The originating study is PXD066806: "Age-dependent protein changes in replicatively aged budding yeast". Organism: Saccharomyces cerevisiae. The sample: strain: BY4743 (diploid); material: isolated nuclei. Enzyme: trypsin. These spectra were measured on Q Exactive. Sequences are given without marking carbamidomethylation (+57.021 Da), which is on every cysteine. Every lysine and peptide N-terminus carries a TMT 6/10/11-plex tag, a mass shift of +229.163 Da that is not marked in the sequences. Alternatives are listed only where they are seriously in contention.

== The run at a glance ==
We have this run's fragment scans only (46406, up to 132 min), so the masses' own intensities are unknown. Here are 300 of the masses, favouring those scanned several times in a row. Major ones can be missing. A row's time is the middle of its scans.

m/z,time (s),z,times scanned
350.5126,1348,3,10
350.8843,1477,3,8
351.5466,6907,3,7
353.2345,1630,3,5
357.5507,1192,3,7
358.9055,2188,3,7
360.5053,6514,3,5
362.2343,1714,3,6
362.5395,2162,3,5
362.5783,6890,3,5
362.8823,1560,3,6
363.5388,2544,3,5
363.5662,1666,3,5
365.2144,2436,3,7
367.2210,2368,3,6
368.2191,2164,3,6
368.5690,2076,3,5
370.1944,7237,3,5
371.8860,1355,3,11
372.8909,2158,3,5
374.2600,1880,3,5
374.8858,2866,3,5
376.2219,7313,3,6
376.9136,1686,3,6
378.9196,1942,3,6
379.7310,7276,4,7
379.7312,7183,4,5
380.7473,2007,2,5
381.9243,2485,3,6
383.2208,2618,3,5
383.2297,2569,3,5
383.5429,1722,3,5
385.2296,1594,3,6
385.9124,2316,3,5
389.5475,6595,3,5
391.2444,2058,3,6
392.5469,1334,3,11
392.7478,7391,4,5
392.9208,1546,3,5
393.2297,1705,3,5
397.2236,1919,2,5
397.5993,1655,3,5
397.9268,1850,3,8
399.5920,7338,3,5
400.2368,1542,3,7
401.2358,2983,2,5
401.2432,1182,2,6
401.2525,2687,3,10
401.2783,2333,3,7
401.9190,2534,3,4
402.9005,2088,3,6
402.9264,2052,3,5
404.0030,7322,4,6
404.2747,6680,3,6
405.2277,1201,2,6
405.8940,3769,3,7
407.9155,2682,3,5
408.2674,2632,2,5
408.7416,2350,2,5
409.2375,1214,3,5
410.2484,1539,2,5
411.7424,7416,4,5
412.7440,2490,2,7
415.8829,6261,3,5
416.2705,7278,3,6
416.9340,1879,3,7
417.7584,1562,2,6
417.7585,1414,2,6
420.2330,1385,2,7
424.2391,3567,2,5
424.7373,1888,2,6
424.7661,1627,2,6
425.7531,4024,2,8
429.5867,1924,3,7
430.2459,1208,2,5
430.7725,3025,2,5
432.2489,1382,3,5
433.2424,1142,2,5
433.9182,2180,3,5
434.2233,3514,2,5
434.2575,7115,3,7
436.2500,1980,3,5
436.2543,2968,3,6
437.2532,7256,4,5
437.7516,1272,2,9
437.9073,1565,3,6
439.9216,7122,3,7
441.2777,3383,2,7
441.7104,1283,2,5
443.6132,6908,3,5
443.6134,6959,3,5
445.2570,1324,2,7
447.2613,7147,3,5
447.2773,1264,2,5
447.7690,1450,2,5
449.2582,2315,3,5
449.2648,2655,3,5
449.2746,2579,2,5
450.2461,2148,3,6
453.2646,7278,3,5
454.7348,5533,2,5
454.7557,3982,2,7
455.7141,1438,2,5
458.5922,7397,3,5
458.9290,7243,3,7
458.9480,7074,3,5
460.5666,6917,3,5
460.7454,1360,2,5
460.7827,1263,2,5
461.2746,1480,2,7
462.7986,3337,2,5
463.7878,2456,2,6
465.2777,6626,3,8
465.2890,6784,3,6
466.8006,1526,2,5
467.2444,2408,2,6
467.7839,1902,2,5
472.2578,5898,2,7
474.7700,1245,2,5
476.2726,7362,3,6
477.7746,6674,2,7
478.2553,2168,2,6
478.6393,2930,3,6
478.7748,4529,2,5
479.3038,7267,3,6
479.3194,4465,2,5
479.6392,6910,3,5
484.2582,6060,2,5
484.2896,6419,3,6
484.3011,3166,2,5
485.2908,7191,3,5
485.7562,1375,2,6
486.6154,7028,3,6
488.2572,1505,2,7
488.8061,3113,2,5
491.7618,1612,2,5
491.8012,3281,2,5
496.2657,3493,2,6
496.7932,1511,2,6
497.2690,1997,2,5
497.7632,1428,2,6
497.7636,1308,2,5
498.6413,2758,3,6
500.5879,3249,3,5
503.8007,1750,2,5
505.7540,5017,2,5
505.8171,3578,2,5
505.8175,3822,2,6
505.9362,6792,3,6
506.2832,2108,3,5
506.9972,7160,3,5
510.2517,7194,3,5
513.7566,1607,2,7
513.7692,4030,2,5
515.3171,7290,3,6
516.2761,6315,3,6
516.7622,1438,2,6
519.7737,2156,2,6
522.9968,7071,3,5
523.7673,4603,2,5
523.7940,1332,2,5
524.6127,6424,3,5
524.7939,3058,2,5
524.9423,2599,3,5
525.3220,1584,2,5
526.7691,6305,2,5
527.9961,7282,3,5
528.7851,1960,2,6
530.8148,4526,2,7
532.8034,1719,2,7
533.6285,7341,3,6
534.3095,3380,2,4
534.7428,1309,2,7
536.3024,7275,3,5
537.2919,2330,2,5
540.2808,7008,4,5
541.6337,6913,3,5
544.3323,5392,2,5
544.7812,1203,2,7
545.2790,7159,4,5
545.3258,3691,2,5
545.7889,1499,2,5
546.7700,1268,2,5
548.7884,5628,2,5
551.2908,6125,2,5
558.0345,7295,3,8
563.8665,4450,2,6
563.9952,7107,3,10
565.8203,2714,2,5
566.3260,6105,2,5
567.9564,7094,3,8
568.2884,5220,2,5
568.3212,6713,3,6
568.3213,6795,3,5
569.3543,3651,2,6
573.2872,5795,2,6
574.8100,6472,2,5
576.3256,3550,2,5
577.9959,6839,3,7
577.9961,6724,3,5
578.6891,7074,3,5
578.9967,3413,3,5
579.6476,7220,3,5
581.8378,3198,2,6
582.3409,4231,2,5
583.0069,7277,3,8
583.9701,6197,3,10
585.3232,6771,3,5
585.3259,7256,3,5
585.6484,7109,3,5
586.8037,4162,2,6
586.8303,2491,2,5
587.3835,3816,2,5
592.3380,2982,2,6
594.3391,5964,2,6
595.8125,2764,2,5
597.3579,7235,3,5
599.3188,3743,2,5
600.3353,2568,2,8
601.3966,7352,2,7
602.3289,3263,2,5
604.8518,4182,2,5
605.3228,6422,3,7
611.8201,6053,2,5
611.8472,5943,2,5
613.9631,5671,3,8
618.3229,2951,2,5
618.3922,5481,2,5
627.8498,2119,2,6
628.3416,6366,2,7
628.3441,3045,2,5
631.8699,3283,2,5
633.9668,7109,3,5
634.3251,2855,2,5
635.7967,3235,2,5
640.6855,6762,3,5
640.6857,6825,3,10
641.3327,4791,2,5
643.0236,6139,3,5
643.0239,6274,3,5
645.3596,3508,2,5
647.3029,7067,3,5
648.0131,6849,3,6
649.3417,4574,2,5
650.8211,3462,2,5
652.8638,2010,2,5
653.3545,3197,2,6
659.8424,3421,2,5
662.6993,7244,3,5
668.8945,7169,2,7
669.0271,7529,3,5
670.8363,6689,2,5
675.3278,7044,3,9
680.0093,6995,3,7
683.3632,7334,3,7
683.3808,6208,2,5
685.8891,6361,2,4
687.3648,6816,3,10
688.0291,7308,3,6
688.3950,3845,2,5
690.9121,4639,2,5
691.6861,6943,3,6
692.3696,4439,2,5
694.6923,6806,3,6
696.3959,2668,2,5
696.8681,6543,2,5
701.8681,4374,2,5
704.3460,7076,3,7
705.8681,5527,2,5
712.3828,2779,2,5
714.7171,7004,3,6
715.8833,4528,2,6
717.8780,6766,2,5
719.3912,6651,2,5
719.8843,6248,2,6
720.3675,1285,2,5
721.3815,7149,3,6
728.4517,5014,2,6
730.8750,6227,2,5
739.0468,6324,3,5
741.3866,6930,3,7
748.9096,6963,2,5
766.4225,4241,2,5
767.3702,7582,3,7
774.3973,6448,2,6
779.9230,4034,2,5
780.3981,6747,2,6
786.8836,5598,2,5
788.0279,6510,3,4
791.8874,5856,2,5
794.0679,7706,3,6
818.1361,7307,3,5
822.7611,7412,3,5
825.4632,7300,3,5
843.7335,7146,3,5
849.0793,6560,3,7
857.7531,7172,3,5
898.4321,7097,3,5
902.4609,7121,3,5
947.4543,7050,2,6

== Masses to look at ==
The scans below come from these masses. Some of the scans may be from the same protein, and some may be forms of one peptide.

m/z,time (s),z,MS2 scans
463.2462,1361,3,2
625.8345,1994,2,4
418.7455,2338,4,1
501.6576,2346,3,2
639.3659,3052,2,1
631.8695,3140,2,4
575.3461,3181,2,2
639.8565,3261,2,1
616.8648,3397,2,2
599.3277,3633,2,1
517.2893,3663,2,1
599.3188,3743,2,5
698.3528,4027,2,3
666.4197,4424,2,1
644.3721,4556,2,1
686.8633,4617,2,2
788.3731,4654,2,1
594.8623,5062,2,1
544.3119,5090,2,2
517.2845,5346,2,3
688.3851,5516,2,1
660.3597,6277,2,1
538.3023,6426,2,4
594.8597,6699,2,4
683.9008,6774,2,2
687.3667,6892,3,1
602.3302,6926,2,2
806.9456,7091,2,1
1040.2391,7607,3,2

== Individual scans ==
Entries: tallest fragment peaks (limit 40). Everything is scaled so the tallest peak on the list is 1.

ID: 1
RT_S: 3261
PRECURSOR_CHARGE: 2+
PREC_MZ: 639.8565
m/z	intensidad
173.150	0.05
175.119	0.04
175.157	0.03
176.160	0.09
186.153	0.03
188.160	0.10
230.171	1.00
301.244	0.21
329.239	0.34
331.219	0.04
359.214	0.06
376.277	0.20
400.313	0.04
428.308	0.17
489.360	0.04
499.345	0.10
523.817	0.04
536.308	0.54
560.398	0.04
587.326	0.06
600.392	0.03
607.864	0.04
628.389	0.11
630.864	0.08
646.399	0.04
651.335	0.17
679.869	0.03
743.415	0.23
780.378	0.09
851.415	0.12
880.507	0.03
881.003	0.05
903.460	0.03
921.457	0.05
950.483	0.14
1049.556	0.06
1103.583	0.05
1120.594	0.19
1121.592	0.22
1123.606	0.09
ID: VVAEN[Deamidated]CK (very strong, 99%)
Protein: Glycerol-3-phosphate dehydrogenase [NAD(+)] 1 (GPD1, Q00055)
Marked peaks: 230.171 whole tag, 301.244 a1, 329.239 b1, 376.277 y1, 400.313 a2, 428.308 b2, 499.345 b3, 536.308 y2, 600.392 a4, 628.389 b4, 651.335 y3, 743.415 b5, 780.378 y4, 851.415 y5, 950.483 y6

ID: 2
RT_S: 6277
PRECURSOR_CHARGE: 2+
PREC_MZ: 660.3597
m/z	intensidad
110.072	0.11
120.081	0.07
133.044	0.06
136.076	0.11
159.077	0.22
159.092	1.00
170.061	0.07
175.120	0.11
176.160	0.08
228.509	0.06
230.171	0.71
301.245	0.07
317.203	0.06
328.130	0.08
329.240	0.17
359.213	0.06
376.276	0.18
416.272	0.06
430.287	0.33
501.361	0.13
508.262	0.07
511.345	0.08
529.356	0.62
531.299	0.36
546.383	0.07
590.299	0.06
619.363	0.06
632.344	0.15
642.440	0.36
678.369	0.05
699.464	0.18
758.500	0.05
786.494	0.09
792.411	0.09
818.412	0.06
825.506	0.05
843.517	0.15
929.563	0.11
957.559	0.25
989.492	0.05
ID: VTVIGSGNWGT (very strong, 99%)
Protein: Glycerol-3-phosphate dehydrogenase [NAD(+)] 1 (GPD1, Q00055) (or a close relative)
Marked peaks: 159.077 y2-H2O, 159.092 imm(W), 230.171 whole tag, 301.245 a1, 329.240 b1, 430.287 b2, 501.361 a3, 511.345 b3-H2O, 529.356 b3, 642.440 b4, 699.464 b5, 758.500 a6, 786.494 b6, 825.506 b7-H2O, 843.517 b7, 929.563 a8, 957.559 b8

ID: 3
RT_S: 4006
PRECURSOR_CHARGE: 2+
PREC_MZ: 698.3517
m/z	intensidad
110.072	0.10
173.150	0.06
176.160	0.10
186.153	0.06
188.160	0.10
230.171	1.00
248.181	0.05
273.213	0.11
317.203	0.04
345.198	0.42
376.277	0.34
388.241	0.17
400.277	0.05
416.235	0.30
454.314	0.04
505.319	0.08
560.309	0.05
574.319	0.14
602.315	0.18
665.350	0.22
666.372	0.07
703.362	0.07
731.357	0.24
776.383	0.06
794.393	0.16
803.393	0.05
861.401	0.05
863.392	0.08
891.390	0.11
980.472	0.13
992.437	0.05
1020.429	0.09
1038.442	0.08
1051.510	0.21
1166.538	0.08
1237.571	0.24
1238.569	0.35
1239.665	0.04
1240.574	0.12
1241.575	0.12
ID: DAWECEK (very strong, 99%)
Protein: Glycerol-3-phosphate dehydrogenase [NAD(+)] 1 (GPD1, Q00055)
Marked peaks: 230.171 whole tag, 317.203 a1, 345.198 b1, 376.277 y1, 388.241 a2, 416.235 b2, 505.319 y2, 574.319 a3, 602.315 b3, 665.350 y3, 703.362 a4, 731.357 b4, 776.383 y4-H2O, 794.393 y4, 863.392 a5, 891.390 b5, 980.472 y5, 992.437 a6, 1020.429 b6, 1051.510 y6

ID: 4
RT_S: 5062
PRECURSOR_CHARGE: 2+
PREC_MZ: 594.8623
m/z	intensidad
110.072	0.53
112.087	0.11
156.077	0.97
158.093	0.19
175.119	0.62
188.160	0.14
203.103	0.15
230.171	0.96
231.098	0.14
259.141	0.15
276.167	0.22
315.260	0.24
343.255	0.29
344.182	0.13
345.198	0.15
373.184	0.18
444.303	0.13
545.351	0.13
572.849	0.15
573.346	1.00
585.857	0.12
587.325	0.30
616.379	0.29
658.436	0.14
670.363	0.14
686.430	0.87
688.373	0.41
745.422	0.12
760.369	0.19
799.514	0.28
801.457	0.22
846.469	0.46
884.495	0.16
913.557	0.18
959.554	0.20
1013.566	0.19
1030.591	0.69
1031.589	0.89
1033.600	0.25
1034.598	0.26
ID: LTEIINTR (very strong, 99%)
Protein: Glycerol-3-phosphate dehydrogenase [NAD(+)] 1 (GPD1, Q00055)
Marked peaks: 112.087 imm(R-NH3), 158.093 y1-NH3, 175.119 y1, 203.103 int TE-CO, 230.171 whole tag, 231.098 int TE, 259.141 y2-NH3, 276.167 y2, 315.260 a1, 343.255 b1, 344.182 int TEI, 373.184 y3-NH3, 444.303 b2, 545.351 a3, 573.346 b3, 585.857 precursor-H2O^2+, 616.379 y5, 658.436 a4, 686.430 b4, 745.422 y6, 799.514 b5, 846.469 y7, 913.557 b6

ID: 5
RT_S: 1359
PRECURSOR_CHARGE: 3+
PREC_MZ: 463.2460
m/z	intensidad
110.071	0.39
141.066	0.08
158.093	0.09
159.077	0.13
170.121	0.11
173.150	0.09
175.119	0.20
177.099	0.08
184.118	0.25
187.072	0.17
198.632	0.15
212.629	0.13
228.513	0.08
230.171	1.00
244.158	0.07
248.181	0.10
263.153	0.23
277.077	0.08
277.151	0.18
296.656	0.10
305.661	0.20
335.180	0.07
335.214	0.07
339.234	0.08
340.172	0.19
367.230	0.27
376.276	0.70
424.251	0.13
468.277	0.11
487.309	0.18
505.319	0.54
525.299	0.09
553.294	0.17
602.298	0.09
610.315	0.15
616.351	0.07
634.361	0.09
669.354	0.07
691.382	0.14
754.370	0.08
ID: HGEGSGEEK (very strong, 99%)
Protein: Small ribosomal subunit protein eS1A (RPS1A, P33442) (or a close relative)
Marked peaks: 110.071 imm(H), 159.077 int GE-CO, 184.118 b1^2+, 187.072 int GE, 212.629 b2^2+, 230.171 whole tag, 244.158 y2-H2O^2+, 277.151 b3^2+, 296.656 b4-H2O^2+, 305.661 b4^2+, 339.234 a1, 340.172 b5-H2O^2+, 367.230 b1, 376.276 y1, 424.251 b2, 487.309 y2-H2O, 505.319 y2, 525.299 a3, 553.294 b3, 610.315 b4, 616.351 y3-H2O, 634.361 y3, 691.382 y4, 754.370 b6

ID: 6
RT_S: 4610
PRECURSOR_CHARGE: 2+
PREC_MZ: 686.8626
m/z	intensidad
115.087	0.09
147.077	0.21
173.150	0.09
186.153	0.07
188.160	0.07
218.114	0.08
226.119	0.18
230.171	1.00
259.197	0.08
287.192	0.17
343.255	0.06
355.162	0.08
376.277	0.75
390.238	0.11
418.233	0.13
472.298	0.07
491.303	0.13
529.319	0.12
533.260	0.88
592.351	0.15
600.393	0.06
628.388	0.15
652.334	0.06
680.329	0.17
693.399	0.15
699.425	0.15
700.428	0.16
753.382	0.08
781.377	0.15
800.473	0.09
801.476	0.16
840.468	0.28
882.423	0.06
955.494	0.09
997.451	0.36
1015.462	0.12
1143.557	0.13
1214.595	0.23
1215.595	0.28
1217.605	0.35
ID: GMDFTTDK (very strong, 99%)
Protein: Small ribosomal subunit protein eS1A (RPS1A, P33442) (or a close relative)
Marked peaks: 230.171 whole tag, 259.197 a1, 287.192 b1, 376.277 y1, 390.238 a2, 418.233 b2, 491.303 y2, 533.260 b3, 592.351 y3, 652.334 a4, 680.329 b4, 693.399 y4, 753.382 a5, 781.377 b5, 840.468 y5, 882.423 b6, 955.494 y6, 997.451 b7

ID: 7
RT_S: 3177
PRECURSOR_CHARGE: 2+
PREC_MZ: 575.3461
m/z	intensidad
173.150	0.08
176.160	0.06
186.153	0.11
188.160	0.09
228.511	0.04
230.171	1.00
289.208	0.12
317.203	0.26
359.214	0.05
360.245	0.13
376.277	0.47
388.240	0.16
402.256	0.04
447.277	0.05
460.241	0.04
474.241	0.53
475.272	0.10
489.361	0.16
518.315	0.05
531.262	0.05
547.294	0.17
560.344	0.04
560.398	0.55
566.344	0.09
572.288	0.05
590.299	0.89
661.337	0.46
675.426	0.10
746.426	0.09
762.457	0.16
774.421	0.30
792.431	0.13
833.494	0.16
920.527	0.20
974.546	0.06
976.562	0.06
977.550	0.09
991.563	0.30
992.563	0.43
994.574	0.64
ID: SASDALK (very strong, 99%)
Protein: Small ribosomal subunit protein eS1A (RPS1A, P33442)
Marked peaks: 230.171 whole tag, 289.208 a1, 317.203 b1, 360.245 a2, 376.277 y1, 388.240 b2, 447.277 a3, 475.272 b3, 489.361 y2, 560.398 y3, 566.344 precursor-H2O^2+, 572.288 b4-H2O, 590.299 b4, 661.337 b5, 675.426 y4, 746.426 a6, 762.457 y5, 774.421 b6, 833.494 y6

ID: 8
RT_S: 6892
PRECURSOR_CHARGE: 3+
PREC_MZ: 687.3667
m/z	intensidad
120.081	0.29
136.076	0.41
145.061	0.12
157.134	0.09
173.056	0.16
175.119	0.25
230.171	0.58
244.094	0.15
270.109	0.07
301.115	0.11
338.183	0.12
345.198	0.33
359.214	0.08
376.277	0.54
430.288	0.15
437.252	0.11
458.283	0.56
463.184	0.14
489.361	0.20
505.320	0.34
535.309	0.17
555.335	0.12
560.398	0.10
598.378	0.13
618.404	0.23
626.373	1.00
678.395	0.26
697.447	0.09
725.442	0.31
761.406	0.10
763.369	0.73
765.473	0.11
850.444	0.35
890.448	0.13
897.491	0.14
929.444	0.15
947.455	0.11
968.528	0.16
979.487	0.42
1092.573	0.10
ID: GFTPEEPDGLNNALK (strong, 90%)
Protein: Malate dehydrogenase, mitochondrial (MDH1, P17505)
Marked peaks: 120.081 imm(F), 230.171 whole tag, 376.277 y1, 489.361 y2, 535.309 b3, 560.398 y3, 761.406 b5, 890.448 b6
Probable second peptide in the scan: ETSTDPSYDAFLEK/3 at m/z 687.68, with 505.320 y2, 618.404 y3, 763.369 b5, 765.473 y4, 947.455 b7

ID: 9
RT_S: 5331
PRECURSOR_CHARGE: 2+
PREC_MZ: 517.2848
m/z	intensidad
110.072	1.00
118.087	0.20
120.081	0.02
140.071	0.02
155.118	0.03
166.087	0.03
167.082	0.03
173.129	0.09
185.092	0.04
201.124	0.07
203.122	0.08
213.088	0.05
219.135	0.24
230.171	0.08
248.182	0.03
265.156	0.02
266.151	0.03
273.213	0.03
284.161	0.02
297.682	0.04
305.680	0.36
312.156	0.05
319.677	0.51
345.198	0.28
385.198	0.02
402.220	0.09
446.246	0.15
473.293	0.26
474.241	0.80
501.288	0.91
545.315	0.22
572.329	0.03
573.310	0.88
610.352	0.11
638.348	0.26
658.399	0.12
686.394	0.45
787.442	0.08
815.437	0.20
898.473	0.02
ID: DEVLETV (very strong, 99%)
Protein: Small ribosomal subunit protein eS1A (RPS1A, P33442) (or a close relative)
Marked peaks: 118.087 y1, 201.124 y2-H2O, 219.135 y2, 230.171 whole tag, 345.198 b1, 446.246 a2, 474.241 b2, 545.315 a3, 573.310 b3, 658.399 a4, 686.394 b4, 787.442 a5, 815.437 b5, 898.473 b6-H2O

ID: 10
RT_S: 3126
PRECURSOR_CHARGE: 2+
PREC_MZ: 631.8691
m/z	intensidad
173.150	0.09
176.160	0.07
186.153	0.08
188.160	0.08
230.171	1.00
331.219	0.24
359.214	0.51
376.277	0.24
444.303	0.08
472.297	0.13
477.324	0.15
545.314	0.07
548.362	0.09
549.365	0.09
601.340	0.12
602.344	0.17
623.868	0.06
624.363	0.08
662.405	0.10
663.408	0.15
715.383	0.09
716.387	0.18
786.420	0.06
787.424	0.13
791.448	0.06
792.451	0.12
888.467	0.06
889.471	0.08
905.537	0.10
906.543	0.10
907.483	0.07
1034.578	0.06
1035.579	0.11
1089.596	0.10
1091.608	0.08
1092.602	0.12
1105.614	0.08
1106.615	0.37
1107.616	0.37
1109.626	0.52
ID: EIENATK (very strong, 99%)
Protein: Small ribosomal subunit protein eS1A (RPS1A, P33442) (or a close relative)
Marked peaks: 230.171 whole tag, 331.219 a1, 359.214 b1, 376.277 y1, 444.303 a2, 472.297 b2, 477.324 y2, 548.362 y3, 601.340 b3, 662.405 y4, 715.383 b4, 786.420 b5, 791.448 y5

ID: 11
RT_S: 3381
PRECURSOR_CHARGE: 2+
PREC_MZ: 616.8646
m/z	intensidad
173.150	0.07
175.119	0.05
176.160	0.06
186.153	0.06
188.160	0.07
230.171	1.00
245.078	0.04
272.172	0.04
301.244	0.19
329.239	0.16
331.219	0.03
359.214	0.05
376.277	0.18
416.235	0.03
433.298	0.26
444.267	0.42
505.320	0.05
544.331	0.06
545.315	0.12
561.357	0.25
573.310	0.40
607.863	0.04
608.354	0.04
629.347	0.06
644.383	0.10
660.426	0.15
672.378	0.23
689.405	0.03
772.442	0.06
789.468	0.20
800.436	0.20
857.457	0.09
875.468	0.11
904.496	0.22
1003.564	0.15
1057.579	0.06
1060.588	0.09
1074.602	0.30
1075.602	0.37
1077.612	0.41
ID: VDEVQGK (very strong, 99%)
Protein: Small ribosomal subunit protein eS1A (RPS1A, P33442) (or a close relative)
Marked peaks: 230.171 whole tag, 245.078 int DE, 301.244 a1, 329.239 b1, 376.277 y1, 433.298 y2, 444.267 b2, 544.331 y3-NH3, 545.315 a3, 561.357 y3, 573.310 b3, 607.863 precursor-H2O^2+, 608.354 precursor-NH3^2+, 644.383 a4, 660.426 y4, 672.378 b4, 772.442 y5-NH3, 789.468 y5, 800.436 b5, 857.457 b6, 904.496 y6

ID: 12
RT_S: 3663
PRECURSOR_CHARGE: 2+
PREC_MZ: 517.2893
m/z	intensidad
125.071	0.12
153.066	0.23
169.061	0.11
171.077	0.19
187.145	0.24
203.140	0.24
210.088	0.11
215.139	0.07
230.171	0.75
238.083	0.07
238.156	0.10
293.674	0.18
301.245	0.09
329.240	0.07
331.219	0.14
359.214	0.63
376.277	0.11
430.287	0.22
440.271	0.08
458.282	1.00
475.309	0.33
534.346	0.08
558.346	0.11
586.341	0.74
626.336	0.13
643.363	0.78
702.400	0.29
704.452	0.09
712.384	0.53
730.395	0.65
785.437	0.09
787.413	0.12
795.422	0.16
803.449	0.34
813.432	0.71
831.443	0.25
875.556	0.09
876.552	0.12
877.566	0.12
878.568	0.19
ID: EVQGSTLA (very strong, 99%)
Protein: Small ribosomal subunit protein eS1A (RPS1A, P33442)
Marked peaks: 187.145 int TL-CO, 203.140 y2, 215.139 int TL, 230.171 whole tag, 331.219 a1, 359.214 b1, 430.287 a2, 440.271 b2-H2O, 458.282 b2, 558.346 a3, 586.341 b3, 626.336 b4-NH3, 643.363 b4, 702.400 a5, 712.384 b5-H2O, 730.395 b5, 803.449 a6, 813.432 b6-H2O, 831.443 b6

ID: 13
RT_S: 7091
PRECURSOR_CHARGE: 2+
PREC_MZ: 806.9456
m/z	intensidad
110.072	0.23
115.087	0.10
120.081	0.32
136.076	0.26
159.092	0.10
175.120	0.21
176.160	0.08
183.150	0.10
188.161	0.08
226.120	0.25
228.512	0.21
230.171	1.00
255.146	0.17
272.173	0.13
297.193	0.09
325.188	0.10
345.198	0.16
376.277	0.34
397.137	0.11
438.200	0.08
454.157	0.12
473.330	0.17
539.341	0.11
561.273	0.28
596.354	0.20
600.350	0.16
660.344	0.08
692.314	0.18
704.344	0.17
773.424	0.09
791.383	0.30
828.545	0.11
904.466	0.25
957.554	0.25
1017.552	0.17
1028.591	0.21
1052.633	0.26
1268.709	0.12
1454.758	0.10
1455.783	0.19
ID: DTDMVLIPAGVPR (very strong, 99%)
Protein: Malate dehydrogenase, mitochondrial (MDH1, P17505)
Marked peaks: 175.120 y1, 226.120 int PAG, 230.171 whole tag, 255.146 y2-NH3, 272.173 y2, 325.188 int PAGV, 345.198 b1, 561.273 b3, 596.354 y6, 692.314 b4, 791.383 b5, 904.466 b6, 1017.552 b7, 1052.633 y10, 1268.709 y12

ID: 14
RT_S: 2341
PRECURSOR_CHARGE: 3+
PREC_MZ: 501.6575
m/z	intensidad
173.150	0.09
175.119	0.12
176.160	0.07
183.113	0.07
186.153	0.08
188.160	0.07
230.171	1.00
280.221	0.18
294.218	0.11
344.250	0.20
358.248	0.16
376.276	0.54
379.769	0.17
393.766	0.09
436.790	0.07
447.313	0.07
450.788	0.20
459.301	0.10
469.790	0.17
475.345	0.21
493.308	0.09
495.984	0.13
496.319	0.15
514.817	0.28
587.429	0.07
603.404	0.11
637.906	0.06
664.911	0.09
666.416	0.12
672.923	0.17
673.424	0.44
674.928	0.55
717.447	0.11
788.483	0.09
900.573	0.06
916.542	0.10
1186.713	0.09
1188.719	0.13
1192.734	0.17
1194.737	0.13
ID: KQANQVK (very strong, 99%)
Protein: Small ribosomal subunit protein eS1A (RPS1A, P33442) (or a close relative)
Marked peaks: 230.171 whole tag, 294.218 b1^2+, 358.248 b2^2+, 376.276 y1, 393.766 b3^2+, 450.788 b4^2+, 475.345 y2, 495.984 precursor-NH3^3+, 496.319 precursor-NH3^3+ isotope, 514.817 b5^2+, 587.429 b1, 603.404 y3, 717.447 y4, 788.483 y5, 900.573 b4, 916.542 y6

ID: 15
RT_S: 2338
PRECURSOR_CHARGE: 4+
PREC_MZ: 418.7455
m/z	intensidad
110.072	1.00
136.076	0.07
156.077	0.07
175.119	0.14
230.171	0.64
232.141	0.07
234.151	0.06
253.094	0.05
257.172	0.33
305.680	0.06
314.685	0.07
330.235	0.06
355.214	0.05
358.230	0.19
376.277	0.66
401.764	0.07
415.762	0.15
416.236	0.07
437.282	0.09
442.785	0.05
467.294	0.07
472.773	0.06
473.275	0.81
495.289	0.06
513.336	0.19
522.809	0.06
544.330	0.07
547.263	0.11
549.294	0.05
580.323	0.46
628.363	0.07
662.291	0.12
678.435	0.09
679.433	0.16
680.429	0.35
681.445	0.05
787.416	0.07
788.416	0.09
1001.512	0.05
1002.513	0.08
ID: GEGKDVDHK (very strong, 99%)
Protein: Glycerol-3-phosphate dehydrogenase [NAD(+)] 1 (GPD1, Q00055)
Marked peaks: 110.072 imm(H), 230.171 whole tag, 253.094 int DH, 257.172 y2^2+, 305.680 y3-H2O^2+, 314.685 y3^2+, 355.214 y4-H2O^2+, 376.277 y1, 415.762 b4^2+, 416.236 b2, 473.275 b5^2+, 513.336 y2, 522.809 b6^2+, 544.330 int EGK, 580.323 b7^2+, 628.363 y3

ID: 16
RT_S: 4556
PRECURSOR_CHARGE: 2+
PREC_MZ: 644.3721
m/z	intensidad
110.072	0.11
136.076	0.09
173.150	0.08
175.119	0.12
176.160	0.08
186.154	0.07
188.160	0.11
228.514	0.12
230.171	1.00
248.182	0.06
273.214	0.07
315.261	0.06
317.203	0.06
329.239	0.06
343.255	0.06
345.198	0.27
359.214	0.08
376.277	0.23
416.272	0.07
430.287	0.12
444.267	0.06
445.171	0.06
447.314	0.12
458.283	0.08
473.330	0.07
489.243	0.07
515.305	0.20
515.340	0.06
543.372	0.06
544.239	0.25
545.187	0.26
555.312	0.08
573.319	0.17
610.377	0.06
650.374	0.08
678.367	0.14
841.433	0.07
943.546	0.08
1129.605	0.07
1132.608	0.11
ID: DLGYYAK (strong, 90%)
Protein: Long-chain-fatty-acid--CoA ligase 3 (FAA3, P39002)
Marked peaks: 136.076 imm(Y), 230.171 whole tag, 317.203 a1, 345.198 b1, 376.277 y1, 430.287 a2, 447.314 y2, 458.283 b2, 515.305 b3, 610.377 y3, 650.374 a4, 678.367 b4, 841.433 b5, 943.546 y6

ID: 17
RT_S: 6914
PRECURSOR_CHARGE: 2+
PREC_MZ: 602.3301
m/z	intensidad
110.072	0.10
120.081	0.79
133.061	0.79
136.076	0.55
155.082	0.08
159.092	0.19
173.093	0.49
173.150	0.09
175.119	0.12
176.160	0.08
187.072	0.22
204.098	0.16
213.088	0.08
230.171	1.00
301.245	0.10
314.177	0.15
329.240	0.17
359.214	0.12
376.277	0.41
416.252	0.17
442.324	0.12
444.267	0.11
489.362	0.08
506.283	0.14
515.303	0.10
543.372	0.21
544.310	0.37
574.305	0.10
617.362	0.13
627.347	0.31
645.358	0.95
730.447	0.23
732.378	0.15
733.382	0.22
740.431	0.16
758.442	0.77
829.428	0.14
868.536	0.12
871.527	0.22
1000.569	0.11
ID: WQTLIEAN (very strong, 99%)
Protein: Small ribosomal subunit protein eS1A (RPS1A, P33442) (or a close relative)
Marked peaks: 133.061 y1, 159.092 imm(W), 187.072 y2-NH3, 204.098 y2, 230.171 whole tag, 416.252 b1, 544.310 b2, 617.362 a3, 627.347 b3-H2O, 645.358 b3, 730.447 a4, 740.431 b4-H2O, 758.442 b4, 871.527 b5, 1000.569 b6

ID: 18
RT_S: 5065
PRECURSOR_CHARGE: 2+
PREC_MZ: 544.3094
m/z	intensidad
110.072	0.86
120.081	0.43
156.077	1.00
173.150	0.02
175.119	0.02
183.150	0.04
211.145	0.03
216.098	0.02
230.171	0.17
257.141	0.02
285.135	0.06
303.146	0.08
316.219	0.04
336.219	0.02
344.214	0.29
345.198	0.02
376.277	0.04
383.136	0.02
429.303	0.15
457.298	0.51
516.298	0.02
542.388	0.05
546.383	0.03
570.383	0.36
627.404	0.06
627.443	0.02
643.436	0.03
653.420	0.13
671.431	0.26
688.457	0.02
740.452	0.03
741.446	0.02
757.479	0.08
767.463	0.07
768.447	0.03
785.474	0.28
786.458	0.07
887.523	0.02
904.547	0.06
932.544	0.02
ID: NLLTNFH (very strong, 99%)
Protein: Small ribosomal subunit protein eS1A (RPS1A, P33442) (or a close relative)
Marked peaks: 110.072 imm(H), 120.081 imm(F), 156.077 y1, 216.098 int TN, 230.171 whole tag, 285.135 y2-H2O, 303.146 y2, 316.219 a1, 344.214 b1, 429.303 a2, 457.298 b2, 542.388 a3, 570.383 b3, 643.436 a4, 653.420 b4-H2O, 671.431 b4, 757.479 a5, 767.463 b5-H2O, 768.447 b5-NH3, 785.474 b5, 904.547 a6, 932.544 b6

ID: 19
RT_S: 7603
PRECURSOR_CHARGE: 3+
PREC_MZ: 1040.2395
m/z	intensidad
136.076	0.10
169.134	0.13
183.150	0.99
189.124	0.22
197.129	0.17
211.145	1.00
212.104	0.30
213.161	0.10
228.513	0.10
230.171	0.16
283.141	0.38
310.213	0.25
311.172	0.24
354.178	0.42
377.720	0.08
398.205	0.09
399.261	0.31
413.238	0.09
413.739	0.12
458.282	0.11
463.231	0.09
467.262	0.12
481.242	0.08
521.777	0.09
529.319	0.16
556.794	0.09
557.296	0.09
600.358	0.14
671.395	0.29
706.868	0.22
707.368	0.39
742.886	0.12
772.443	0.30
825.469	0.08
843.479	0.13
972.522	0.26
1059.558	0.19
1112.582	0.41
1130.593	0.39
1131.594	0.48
ID: DLAAATAESAPNAAILVISNPVNSTVPIVA (strong, 90%)
Protein: Malate dehydrogenase, mitochondrial (MDH1, P17505)
Marked peaks: 189.124 y2, 230.171 whole tag, 283.141 int APN, 310.213 int VPI, 311.172 int NPV, 354.178 int APNA, 398.205 int SNPV, 399.261 y4, 458.282 b2, 467.262 int PNAAI, 529.319 b3, 600.358 b4, 671.395 b5, 772.443 b6, 825.469 b7-H2O, 843.479 b7, 972.522 b8, 1059.558 b9, 1112.582 b10-H2O, 1130.593 b10, 1131.594 b10 isotope

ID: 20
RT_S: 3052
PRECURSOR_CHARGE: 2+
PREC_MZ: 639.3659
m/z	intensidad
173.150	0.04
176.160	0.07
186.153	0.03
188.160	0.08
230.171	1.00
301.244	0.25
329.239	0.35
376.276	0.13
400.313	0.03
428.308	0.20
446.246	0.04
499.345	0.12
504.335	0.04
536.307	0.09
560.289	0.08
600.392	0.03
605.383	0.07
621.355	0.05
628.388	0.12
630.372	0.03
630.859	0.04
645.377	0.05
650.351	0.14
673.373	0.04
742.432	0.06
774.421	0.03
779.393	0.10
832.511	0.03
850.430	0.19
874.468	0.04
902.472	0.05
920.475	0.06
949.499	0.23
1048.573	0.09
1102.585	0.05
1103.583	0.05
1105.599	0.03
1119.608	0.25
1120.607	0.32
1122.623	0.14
Against scan 1, the neutral mass is about 0.98 Da lighter. The peaks in common include that scan's b1, b2, b3, b4, y1 and y2. Moved by the same mass: scan 1's b5 to 742.432, y3 to 650.351, y4 to 779.393, y5 to 850.430, y6 to 949.499.
ID: VVAENCK (very strong, 99%)
Protein: Glycerol-3-phosphate dehydrogenase [NAD(+)] 1 (GPD1, Q00055)
Marked peaks: 230.171 whole tag, 301.244 a1, 329.239 b1, 376.276 y1, 400.313 a2, 428.308 b2, 499.345 b3, 536.307 y2, 600.392 a4, 628.388 b4, 630.859 precursor-NH3^2+, 650.351 y3, 742.432 b5, 779.393 y4, 850.430 y5, 949.499 y6

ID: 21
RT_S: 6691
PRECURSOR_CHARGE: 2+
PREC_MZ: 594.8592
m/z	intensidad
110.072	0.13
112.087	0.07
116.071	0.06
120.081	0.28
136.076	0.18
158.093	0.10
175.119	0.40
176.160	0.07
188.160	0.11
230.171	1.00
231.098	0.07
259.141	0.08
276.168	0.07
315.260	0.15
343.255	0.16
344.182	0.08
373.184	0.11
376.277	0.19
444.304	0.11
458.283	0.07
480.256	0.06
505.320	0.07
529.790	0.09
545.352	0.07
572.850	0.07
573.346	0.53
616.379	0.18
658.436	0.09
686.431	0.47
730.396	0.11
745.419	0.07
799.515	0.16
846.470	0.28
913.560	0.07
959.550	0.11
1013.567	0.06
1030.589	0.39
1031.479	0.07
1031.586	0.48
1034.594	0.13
Same precursor as scan 4, but 27 min later. The peaks in common include scan 4's b4, b5, b6, y1, y2, y5, y6 and y7.
ID: LTEIINTR (very strong, 99%)
Protein: Glycerol-3-phosphate dehydrogenase [NAD(+)] 1 (GPD1, Q00055)
Marked peaks: 112.087 imm(R-NH3), 158.093 y1-NH3, 175.119 y1, 230.171 whole tag, 231.098 int TE, 259.141 y2-NH3, 276.168 y2, 315.260 a1, 343.255 b1, 344.182 int TEI, 373.184 y3-NH3, 444.304 b2, 545.352 a3, 573.346 b3, 616.379 y5, 658.436 a4, 686.431 b4, 745.419 y6, 799.515 b5, 846.470 y7, 913.560 b6

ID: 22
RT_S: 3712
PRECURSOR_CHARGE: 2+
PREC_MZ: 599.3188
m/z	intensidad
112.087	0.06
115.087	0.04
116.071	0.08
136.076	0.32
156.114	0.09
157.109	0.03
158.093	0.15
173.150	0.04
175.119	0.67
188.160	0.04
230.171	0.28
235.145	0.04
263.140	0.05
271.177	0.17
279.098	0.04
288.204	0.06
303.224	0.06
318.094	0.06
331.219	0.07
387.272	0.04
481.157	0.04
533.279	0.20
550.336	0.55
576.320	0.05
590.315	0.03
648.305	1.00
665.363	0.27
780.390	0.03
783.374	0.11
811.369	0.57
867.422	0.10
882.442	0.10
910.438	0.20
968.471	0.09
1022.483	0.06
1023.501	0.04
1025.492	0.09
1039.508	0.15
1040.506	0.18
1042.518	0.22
ID: TSDDYVLR (very strong, 99%)
Protein: Small ribosomal subunit protein eS1A (RPS1A, P33442) (or a close relative)
Marked peaks: 112.087 imm(R-NH3), 136.076 imm(Y), 157.109 y1-H2O, 158.093 y1-NH3, 175.119 y1, 230.171 whole tag, 235.145 int YV-CO, 263.140 int YV, 271.177 y2-NH3, 279.098 int DY, 288.204 y2, 303.224 a1, 318.094 int SDD, 331.219 b1, 387.272 y3, 481.157 int SDDY, 533.279 b3, 550.336 y4, 590.315 precursor-H2O^2+, 648.305 b4, 665.363 y5, 780.390 y6, 783.374 a5, 811.369 b5, 867.422 y7, 882.442 a6, 910.438 b6

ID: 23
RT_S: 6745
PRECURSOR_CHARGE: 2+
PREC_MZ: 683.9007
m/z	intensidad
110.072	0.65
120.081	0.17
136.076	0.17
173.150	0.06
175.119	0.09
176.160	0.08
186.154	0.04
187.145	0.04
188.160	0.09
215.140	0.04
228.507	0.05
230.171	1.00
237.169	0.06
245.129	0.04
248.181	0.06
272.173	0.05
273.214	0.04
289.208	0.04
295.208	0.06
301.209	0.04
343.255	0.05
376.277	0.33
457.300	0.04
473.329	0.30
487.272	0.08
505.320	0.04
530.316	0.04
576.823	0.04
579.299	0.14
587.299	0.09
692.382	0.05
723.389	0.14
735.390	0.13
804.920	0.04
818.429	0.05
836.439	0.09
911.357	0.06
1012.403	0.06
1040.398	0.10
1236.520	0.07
ID: SFDIVAEK (very strong, 98%)
Protein: Manganese resistance protein MNR2 (MNR2, P35724)
Marked peaks: 120.081 imm(F), 230.171 whole tag, 289.208 a1, 376.277 y1, 505.320 y2, 579.299 b3, 692.382 b4

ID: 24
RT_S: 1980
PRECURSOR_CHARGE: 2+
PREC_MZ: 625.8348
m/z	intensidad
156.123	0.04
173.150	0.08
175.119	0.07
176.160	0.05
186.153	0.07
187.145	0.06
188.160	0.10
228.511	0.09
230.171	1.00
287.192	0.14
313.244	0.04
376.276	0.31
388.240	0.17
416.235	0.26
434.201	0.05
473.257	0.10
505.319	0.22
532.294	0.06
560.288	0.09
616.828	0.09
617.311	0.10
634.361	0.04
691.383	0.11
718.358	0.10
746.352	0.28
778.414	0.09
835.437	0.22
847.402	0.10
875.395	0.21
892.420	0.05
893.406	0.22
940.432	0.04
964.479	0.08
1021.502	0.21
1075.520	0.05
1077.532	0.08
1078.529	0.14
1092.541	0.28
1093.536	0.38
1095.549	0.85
Relative to scan 5, the neutral mass is about 137.06 Da lighter. Recurring here: that scan's y1, y2, y3 and y4. Shifted by that mass: that scan's b2 to 287.192 (b1 here), b3 to 416.235 (b2 here), b4 to 473.257 (b3 here), b6 to 617.311 (b5 here).
ID: GEGSGEEK (very strong, 99%)
Protein: Small ribosomal subunit protein eS1A (RPS1A, P33442) (or a close relative)
Marked peaks: 230.171 whole tag, 287.192 b1, 376.276 y1, 388.240 a2, 416.235 b2, 473.257 b3, 505.319 y2, 532.294 a4, 560.288 b4, 616.828 precursor-H2O^2+, 617.311 b5, 634.361 y3, 691.383 y4, 718.358 a6, 746.352 b6, 778.414 y5, 835.437 y6, 847.402 a7, 875.395 b7, 964.479 y7

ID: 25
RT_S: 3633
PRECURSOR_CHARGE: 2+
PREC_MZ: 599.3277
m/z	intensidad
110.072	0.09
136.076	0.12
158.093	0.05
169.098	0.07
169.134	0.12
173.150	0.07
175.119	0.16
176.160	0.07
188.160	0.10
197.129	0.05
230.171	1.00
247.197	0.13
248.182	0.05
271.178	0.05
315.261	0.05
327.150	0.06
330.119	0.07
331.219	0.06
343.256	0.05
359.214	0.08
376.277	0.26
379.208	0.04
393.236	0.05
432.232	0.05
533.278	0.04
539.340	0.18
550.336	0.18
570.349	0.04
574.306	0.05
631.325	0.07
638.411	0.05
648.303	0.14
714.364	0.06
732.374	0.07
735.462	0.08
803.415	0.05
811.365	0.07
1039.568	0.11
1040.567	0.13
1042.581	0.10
Same precursor as scan 22. Shared peaks include scan 22's b1, b3, b4, b5, y1 and y4.
ID: TSDDYVLR (strong, 90%)
Protein: Small ribosomal subunit protein eS1A (RPS1A, P33442) (or a close relative)
Marked peaks: 136.076 imm(Y), 158.093 y1-NH3, 175.119 y1, 230.171 whole tag, 271.178 y2-NH3, 331.219 b1, 533.278 b3, 550.336 y4, 648.303 b4, 811.365 b5

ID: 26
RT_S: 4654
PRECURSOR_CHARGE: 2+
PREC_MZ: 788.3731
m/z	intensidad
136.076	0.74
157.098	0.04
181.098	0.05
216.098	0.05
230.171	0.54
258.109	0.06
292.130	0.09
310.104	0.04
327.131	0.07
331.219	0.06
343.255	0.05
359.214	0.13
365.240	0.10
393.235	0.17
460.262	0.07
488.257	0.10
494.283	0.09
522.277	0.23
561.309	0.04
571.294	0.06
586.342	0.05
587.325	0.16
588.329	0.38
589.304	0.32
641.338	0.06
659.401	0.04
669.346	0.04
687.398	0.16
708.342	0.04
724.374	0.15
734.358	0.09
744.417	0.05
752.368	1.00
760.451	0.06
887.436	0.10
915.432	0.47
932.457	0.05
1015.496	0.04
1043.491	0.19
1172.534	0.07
ID: EETYYQESAGVA (very strong, 99%)
Protein: Glycerol-3-phosphate dehydrogenase [NAD(+)] 1 (GPD1, Q00055)
Marked peaks: 136.076 imm(Y), 157.098 int GV, 216.098 int SAG, 230.171 whole tag, 258.109 int QE, 292.130 int YQ, 331.219 a1, 359.214 b1, 460.262 a2, 488.257 b2, 561.309 a3, 571.294 b3-H2O, 589.304 b3, 724.374 a4, 734.358 b4-H2O, 752.368 b4, 887.436 a5, 915.432 b5, 1015.496 a6, 1043.491 b6, 1172.534 b7

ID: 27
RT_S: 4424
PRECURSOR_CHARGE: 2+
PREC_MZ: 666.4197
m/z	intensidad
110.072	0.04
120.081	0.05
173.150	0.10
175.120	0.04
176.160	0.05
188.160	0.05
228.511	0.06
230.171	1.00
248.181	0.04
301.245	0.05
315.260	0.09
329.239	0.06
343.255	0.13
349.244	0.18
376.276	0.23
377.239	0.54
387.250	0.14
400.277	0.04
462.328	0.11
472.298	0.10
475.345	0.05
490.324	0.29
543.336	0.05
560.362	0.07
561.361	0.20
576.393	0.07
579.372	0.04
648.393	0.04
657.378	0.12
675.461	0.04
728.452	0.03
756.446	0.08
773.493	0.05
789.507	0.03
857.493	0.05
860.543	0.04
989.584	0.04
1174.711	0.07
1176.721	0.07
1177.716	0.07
ID: IEANVTVK (very strong, 99%)
Protein: Small ribosomal subunit protein eS1A (RPS1A, P33442) (or a close relative)
Marked peaks: 230.171 whole tag, 315.260 a1, 343.255 b1, 376.276 y1, 472.298 b2, 475.345 y2, 543.336 b3, 576.393 y3, 657.378 b4, 675.461 y4, 728.452 a5, 756.446 b5, 789.507 y5, 857.493 b6, 860.543 y6, 989.584 y7

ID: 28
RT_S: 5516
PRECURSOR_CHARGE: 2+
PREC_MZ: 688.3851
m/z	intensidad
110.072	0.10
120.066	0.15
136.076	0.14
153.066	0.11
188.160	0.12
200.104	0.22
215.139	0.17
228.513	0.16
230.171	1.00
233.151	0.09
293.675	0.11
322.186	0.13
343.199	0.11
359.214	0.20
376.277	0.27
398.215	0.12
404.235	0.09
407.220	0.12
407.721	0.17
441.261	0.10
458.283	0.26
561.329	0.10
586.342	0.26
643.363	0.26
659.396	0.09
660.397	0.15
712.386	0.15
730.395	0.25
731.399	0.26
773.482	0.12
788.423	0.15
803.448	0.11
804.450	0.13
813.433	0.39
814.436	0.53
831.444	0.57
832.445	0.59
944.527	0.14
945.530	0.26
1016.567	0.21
Relative to scan 12, this peptide measures about 342.19 Da heavier. Recurring here: that scan's b1, b2, b3, b4, b5 and b6.
ID: EVQGSTLAQLT (very strong, 99%)
Protein: Small ribosomal subunit protein eS1A (RPS1A, P33442)
Marked peaks: 120.066 y1, 215.139 y2-H2O, 230.171 whole tag, 233.151 y2, 343.199 y3-H2O, 359.214 b1, 458.283 b2, 586.342 b3, 643.363 b4, 712.386 b5-H2O, 730.395 b5, 803.448 a6, 813.433 b6-H2O, 831.444 b6, 832.445 b6 isotope, 944.527 b7

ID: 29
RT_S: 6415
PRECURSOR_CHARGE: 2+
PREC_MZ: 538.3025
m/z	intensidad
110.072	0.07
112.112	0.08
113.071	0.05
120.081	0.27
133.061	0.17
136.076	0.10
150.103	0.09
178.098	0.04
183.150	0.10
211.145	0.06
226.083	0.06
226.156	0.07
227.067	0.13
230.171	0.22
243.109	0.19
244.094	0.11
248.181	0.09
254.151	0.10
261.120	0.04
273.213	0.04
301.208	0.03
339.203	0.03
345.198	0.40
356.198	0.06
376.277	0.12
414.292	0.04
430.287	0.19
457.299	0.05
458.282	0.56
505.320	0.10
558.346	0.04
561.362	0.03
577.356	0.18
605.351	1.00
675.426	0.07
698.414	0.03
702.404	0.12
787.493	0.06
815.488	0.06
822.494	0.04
ID: DIFPLQN (very strong, 99%)
Protein: Small ribosomal subunit protein eS1A (RPS1A, P33442) (or a close relative)
Marked peaks: 120.081 imm(F), 133.061 y1, 183.150 int PL-CO, 211.145 int PL, 230.171 whole tag, 243.109 y2-H2O, 244.094 y2-NH3, 261.120 y2, 339.203 int PLQ, 345.198 b1, 430.287 a2, 458.282 b2, 577.356 a3, 605.351 b3, 702.404 b4, 787.493 a5, 815.488 b5

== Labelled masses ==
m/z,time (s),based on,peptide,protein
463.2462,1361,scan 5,HGEGSGEEK,RPS1A (or a close relative)
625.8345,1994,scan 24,GEGSGEEK,RPS1A (or a close relative)
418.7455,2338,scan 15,GEGKDVDHK,GPD1
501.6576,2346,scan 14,KQANQVK,RPS1A (or a close relative)
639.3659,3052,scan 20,VVAENCK,GPD1
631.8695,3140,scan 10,EIENATK,RPS1A (or a close relative)
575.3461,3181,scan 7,SASDALK,RPS1A
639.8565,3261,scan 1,VVAEN[Deamidated]CK,GPD1
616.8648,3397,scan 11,VDEVQGK,RPS1A (or a close relative)
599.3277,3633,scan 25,TSDDYVLR,RPS1A (or a close relative)
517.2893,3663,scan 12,EVQGSTLA,RPS1A
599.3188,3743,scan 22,TSDDYVLR,RPS1A (or a close relative)
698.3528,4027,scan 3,DAWECEK,GPD1
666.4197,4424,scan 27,IEANVTVK,RPS1A (or a close relative)
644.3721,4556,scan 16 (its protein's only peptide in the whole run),DLGYYAK,FAA3 (rests on one peptide)
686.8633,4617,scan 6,GMDFTTDK,RPS1A (or a close relative)
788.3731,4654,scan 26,EETYYQESAGVA,GPD1
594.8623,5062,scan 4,LTEIINTR,GPD1
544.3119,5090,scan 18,NLLTNFH,RPS1A (or a close relative)
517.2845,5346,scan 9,DEVLETV,RPS1A (or a close relative)
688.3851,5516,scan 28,EVQGSTLAQLT,RPS1A
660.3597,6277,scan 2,VTVIGSGNWGT,GPD1 (or a close relative)
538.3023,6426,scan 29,DIFPLQN,RPS1A (or a close relative)
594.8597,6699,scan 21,LTEIINTR,GPD1
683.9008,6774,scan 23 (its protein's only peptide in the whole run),SFDIVAEK,MNR2 (rests on one peptide)
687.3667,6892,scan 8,GFTPEEPDGLNNALK,MDH1
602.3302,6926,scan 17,WQTLIEAN,RPS1A (or a close relative)
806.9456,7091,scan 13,DTDMVLIPAGVPR,MDH1
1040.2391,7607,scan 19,DLAAATAESAPNAAILVISNPVNSTVPIVA,MDH1

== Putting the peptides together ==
- Scans 1, 2, 3, 4, 15, 20, 21 and 26: 6 peptides of Glycerol-3-phosphate dehydrogenase [NAD(+)] 1 (GPD1, Q00055). These scans cover residues 37-47, 52-58, 82-89, 208-216, 289-300 and 324-330 of its 391 residues. 1 of the peptides could also come from a close relative.
- Scans 5, 6, 7, 9, 10, 11, 12, 14, 17, 18, 22, 24, 25, 27, 28 and 29: 15 peptides of Small ribosomal subunit protein eS1A (RPS1A, P33442). These scans cover residues 56-62, 88-109, 117-136, 145-151, 175-185, 196-209, 232-240 and 249-255 of its 255 residues. 12 of the peptides could also come from a close relative.
- Scans 8, 13 and 19: 3 peptides of Malate dehydrogenase, mitochondrial (MDH1, P17505). These scans cover residues 72-99 and 118-147 of its 334 residues.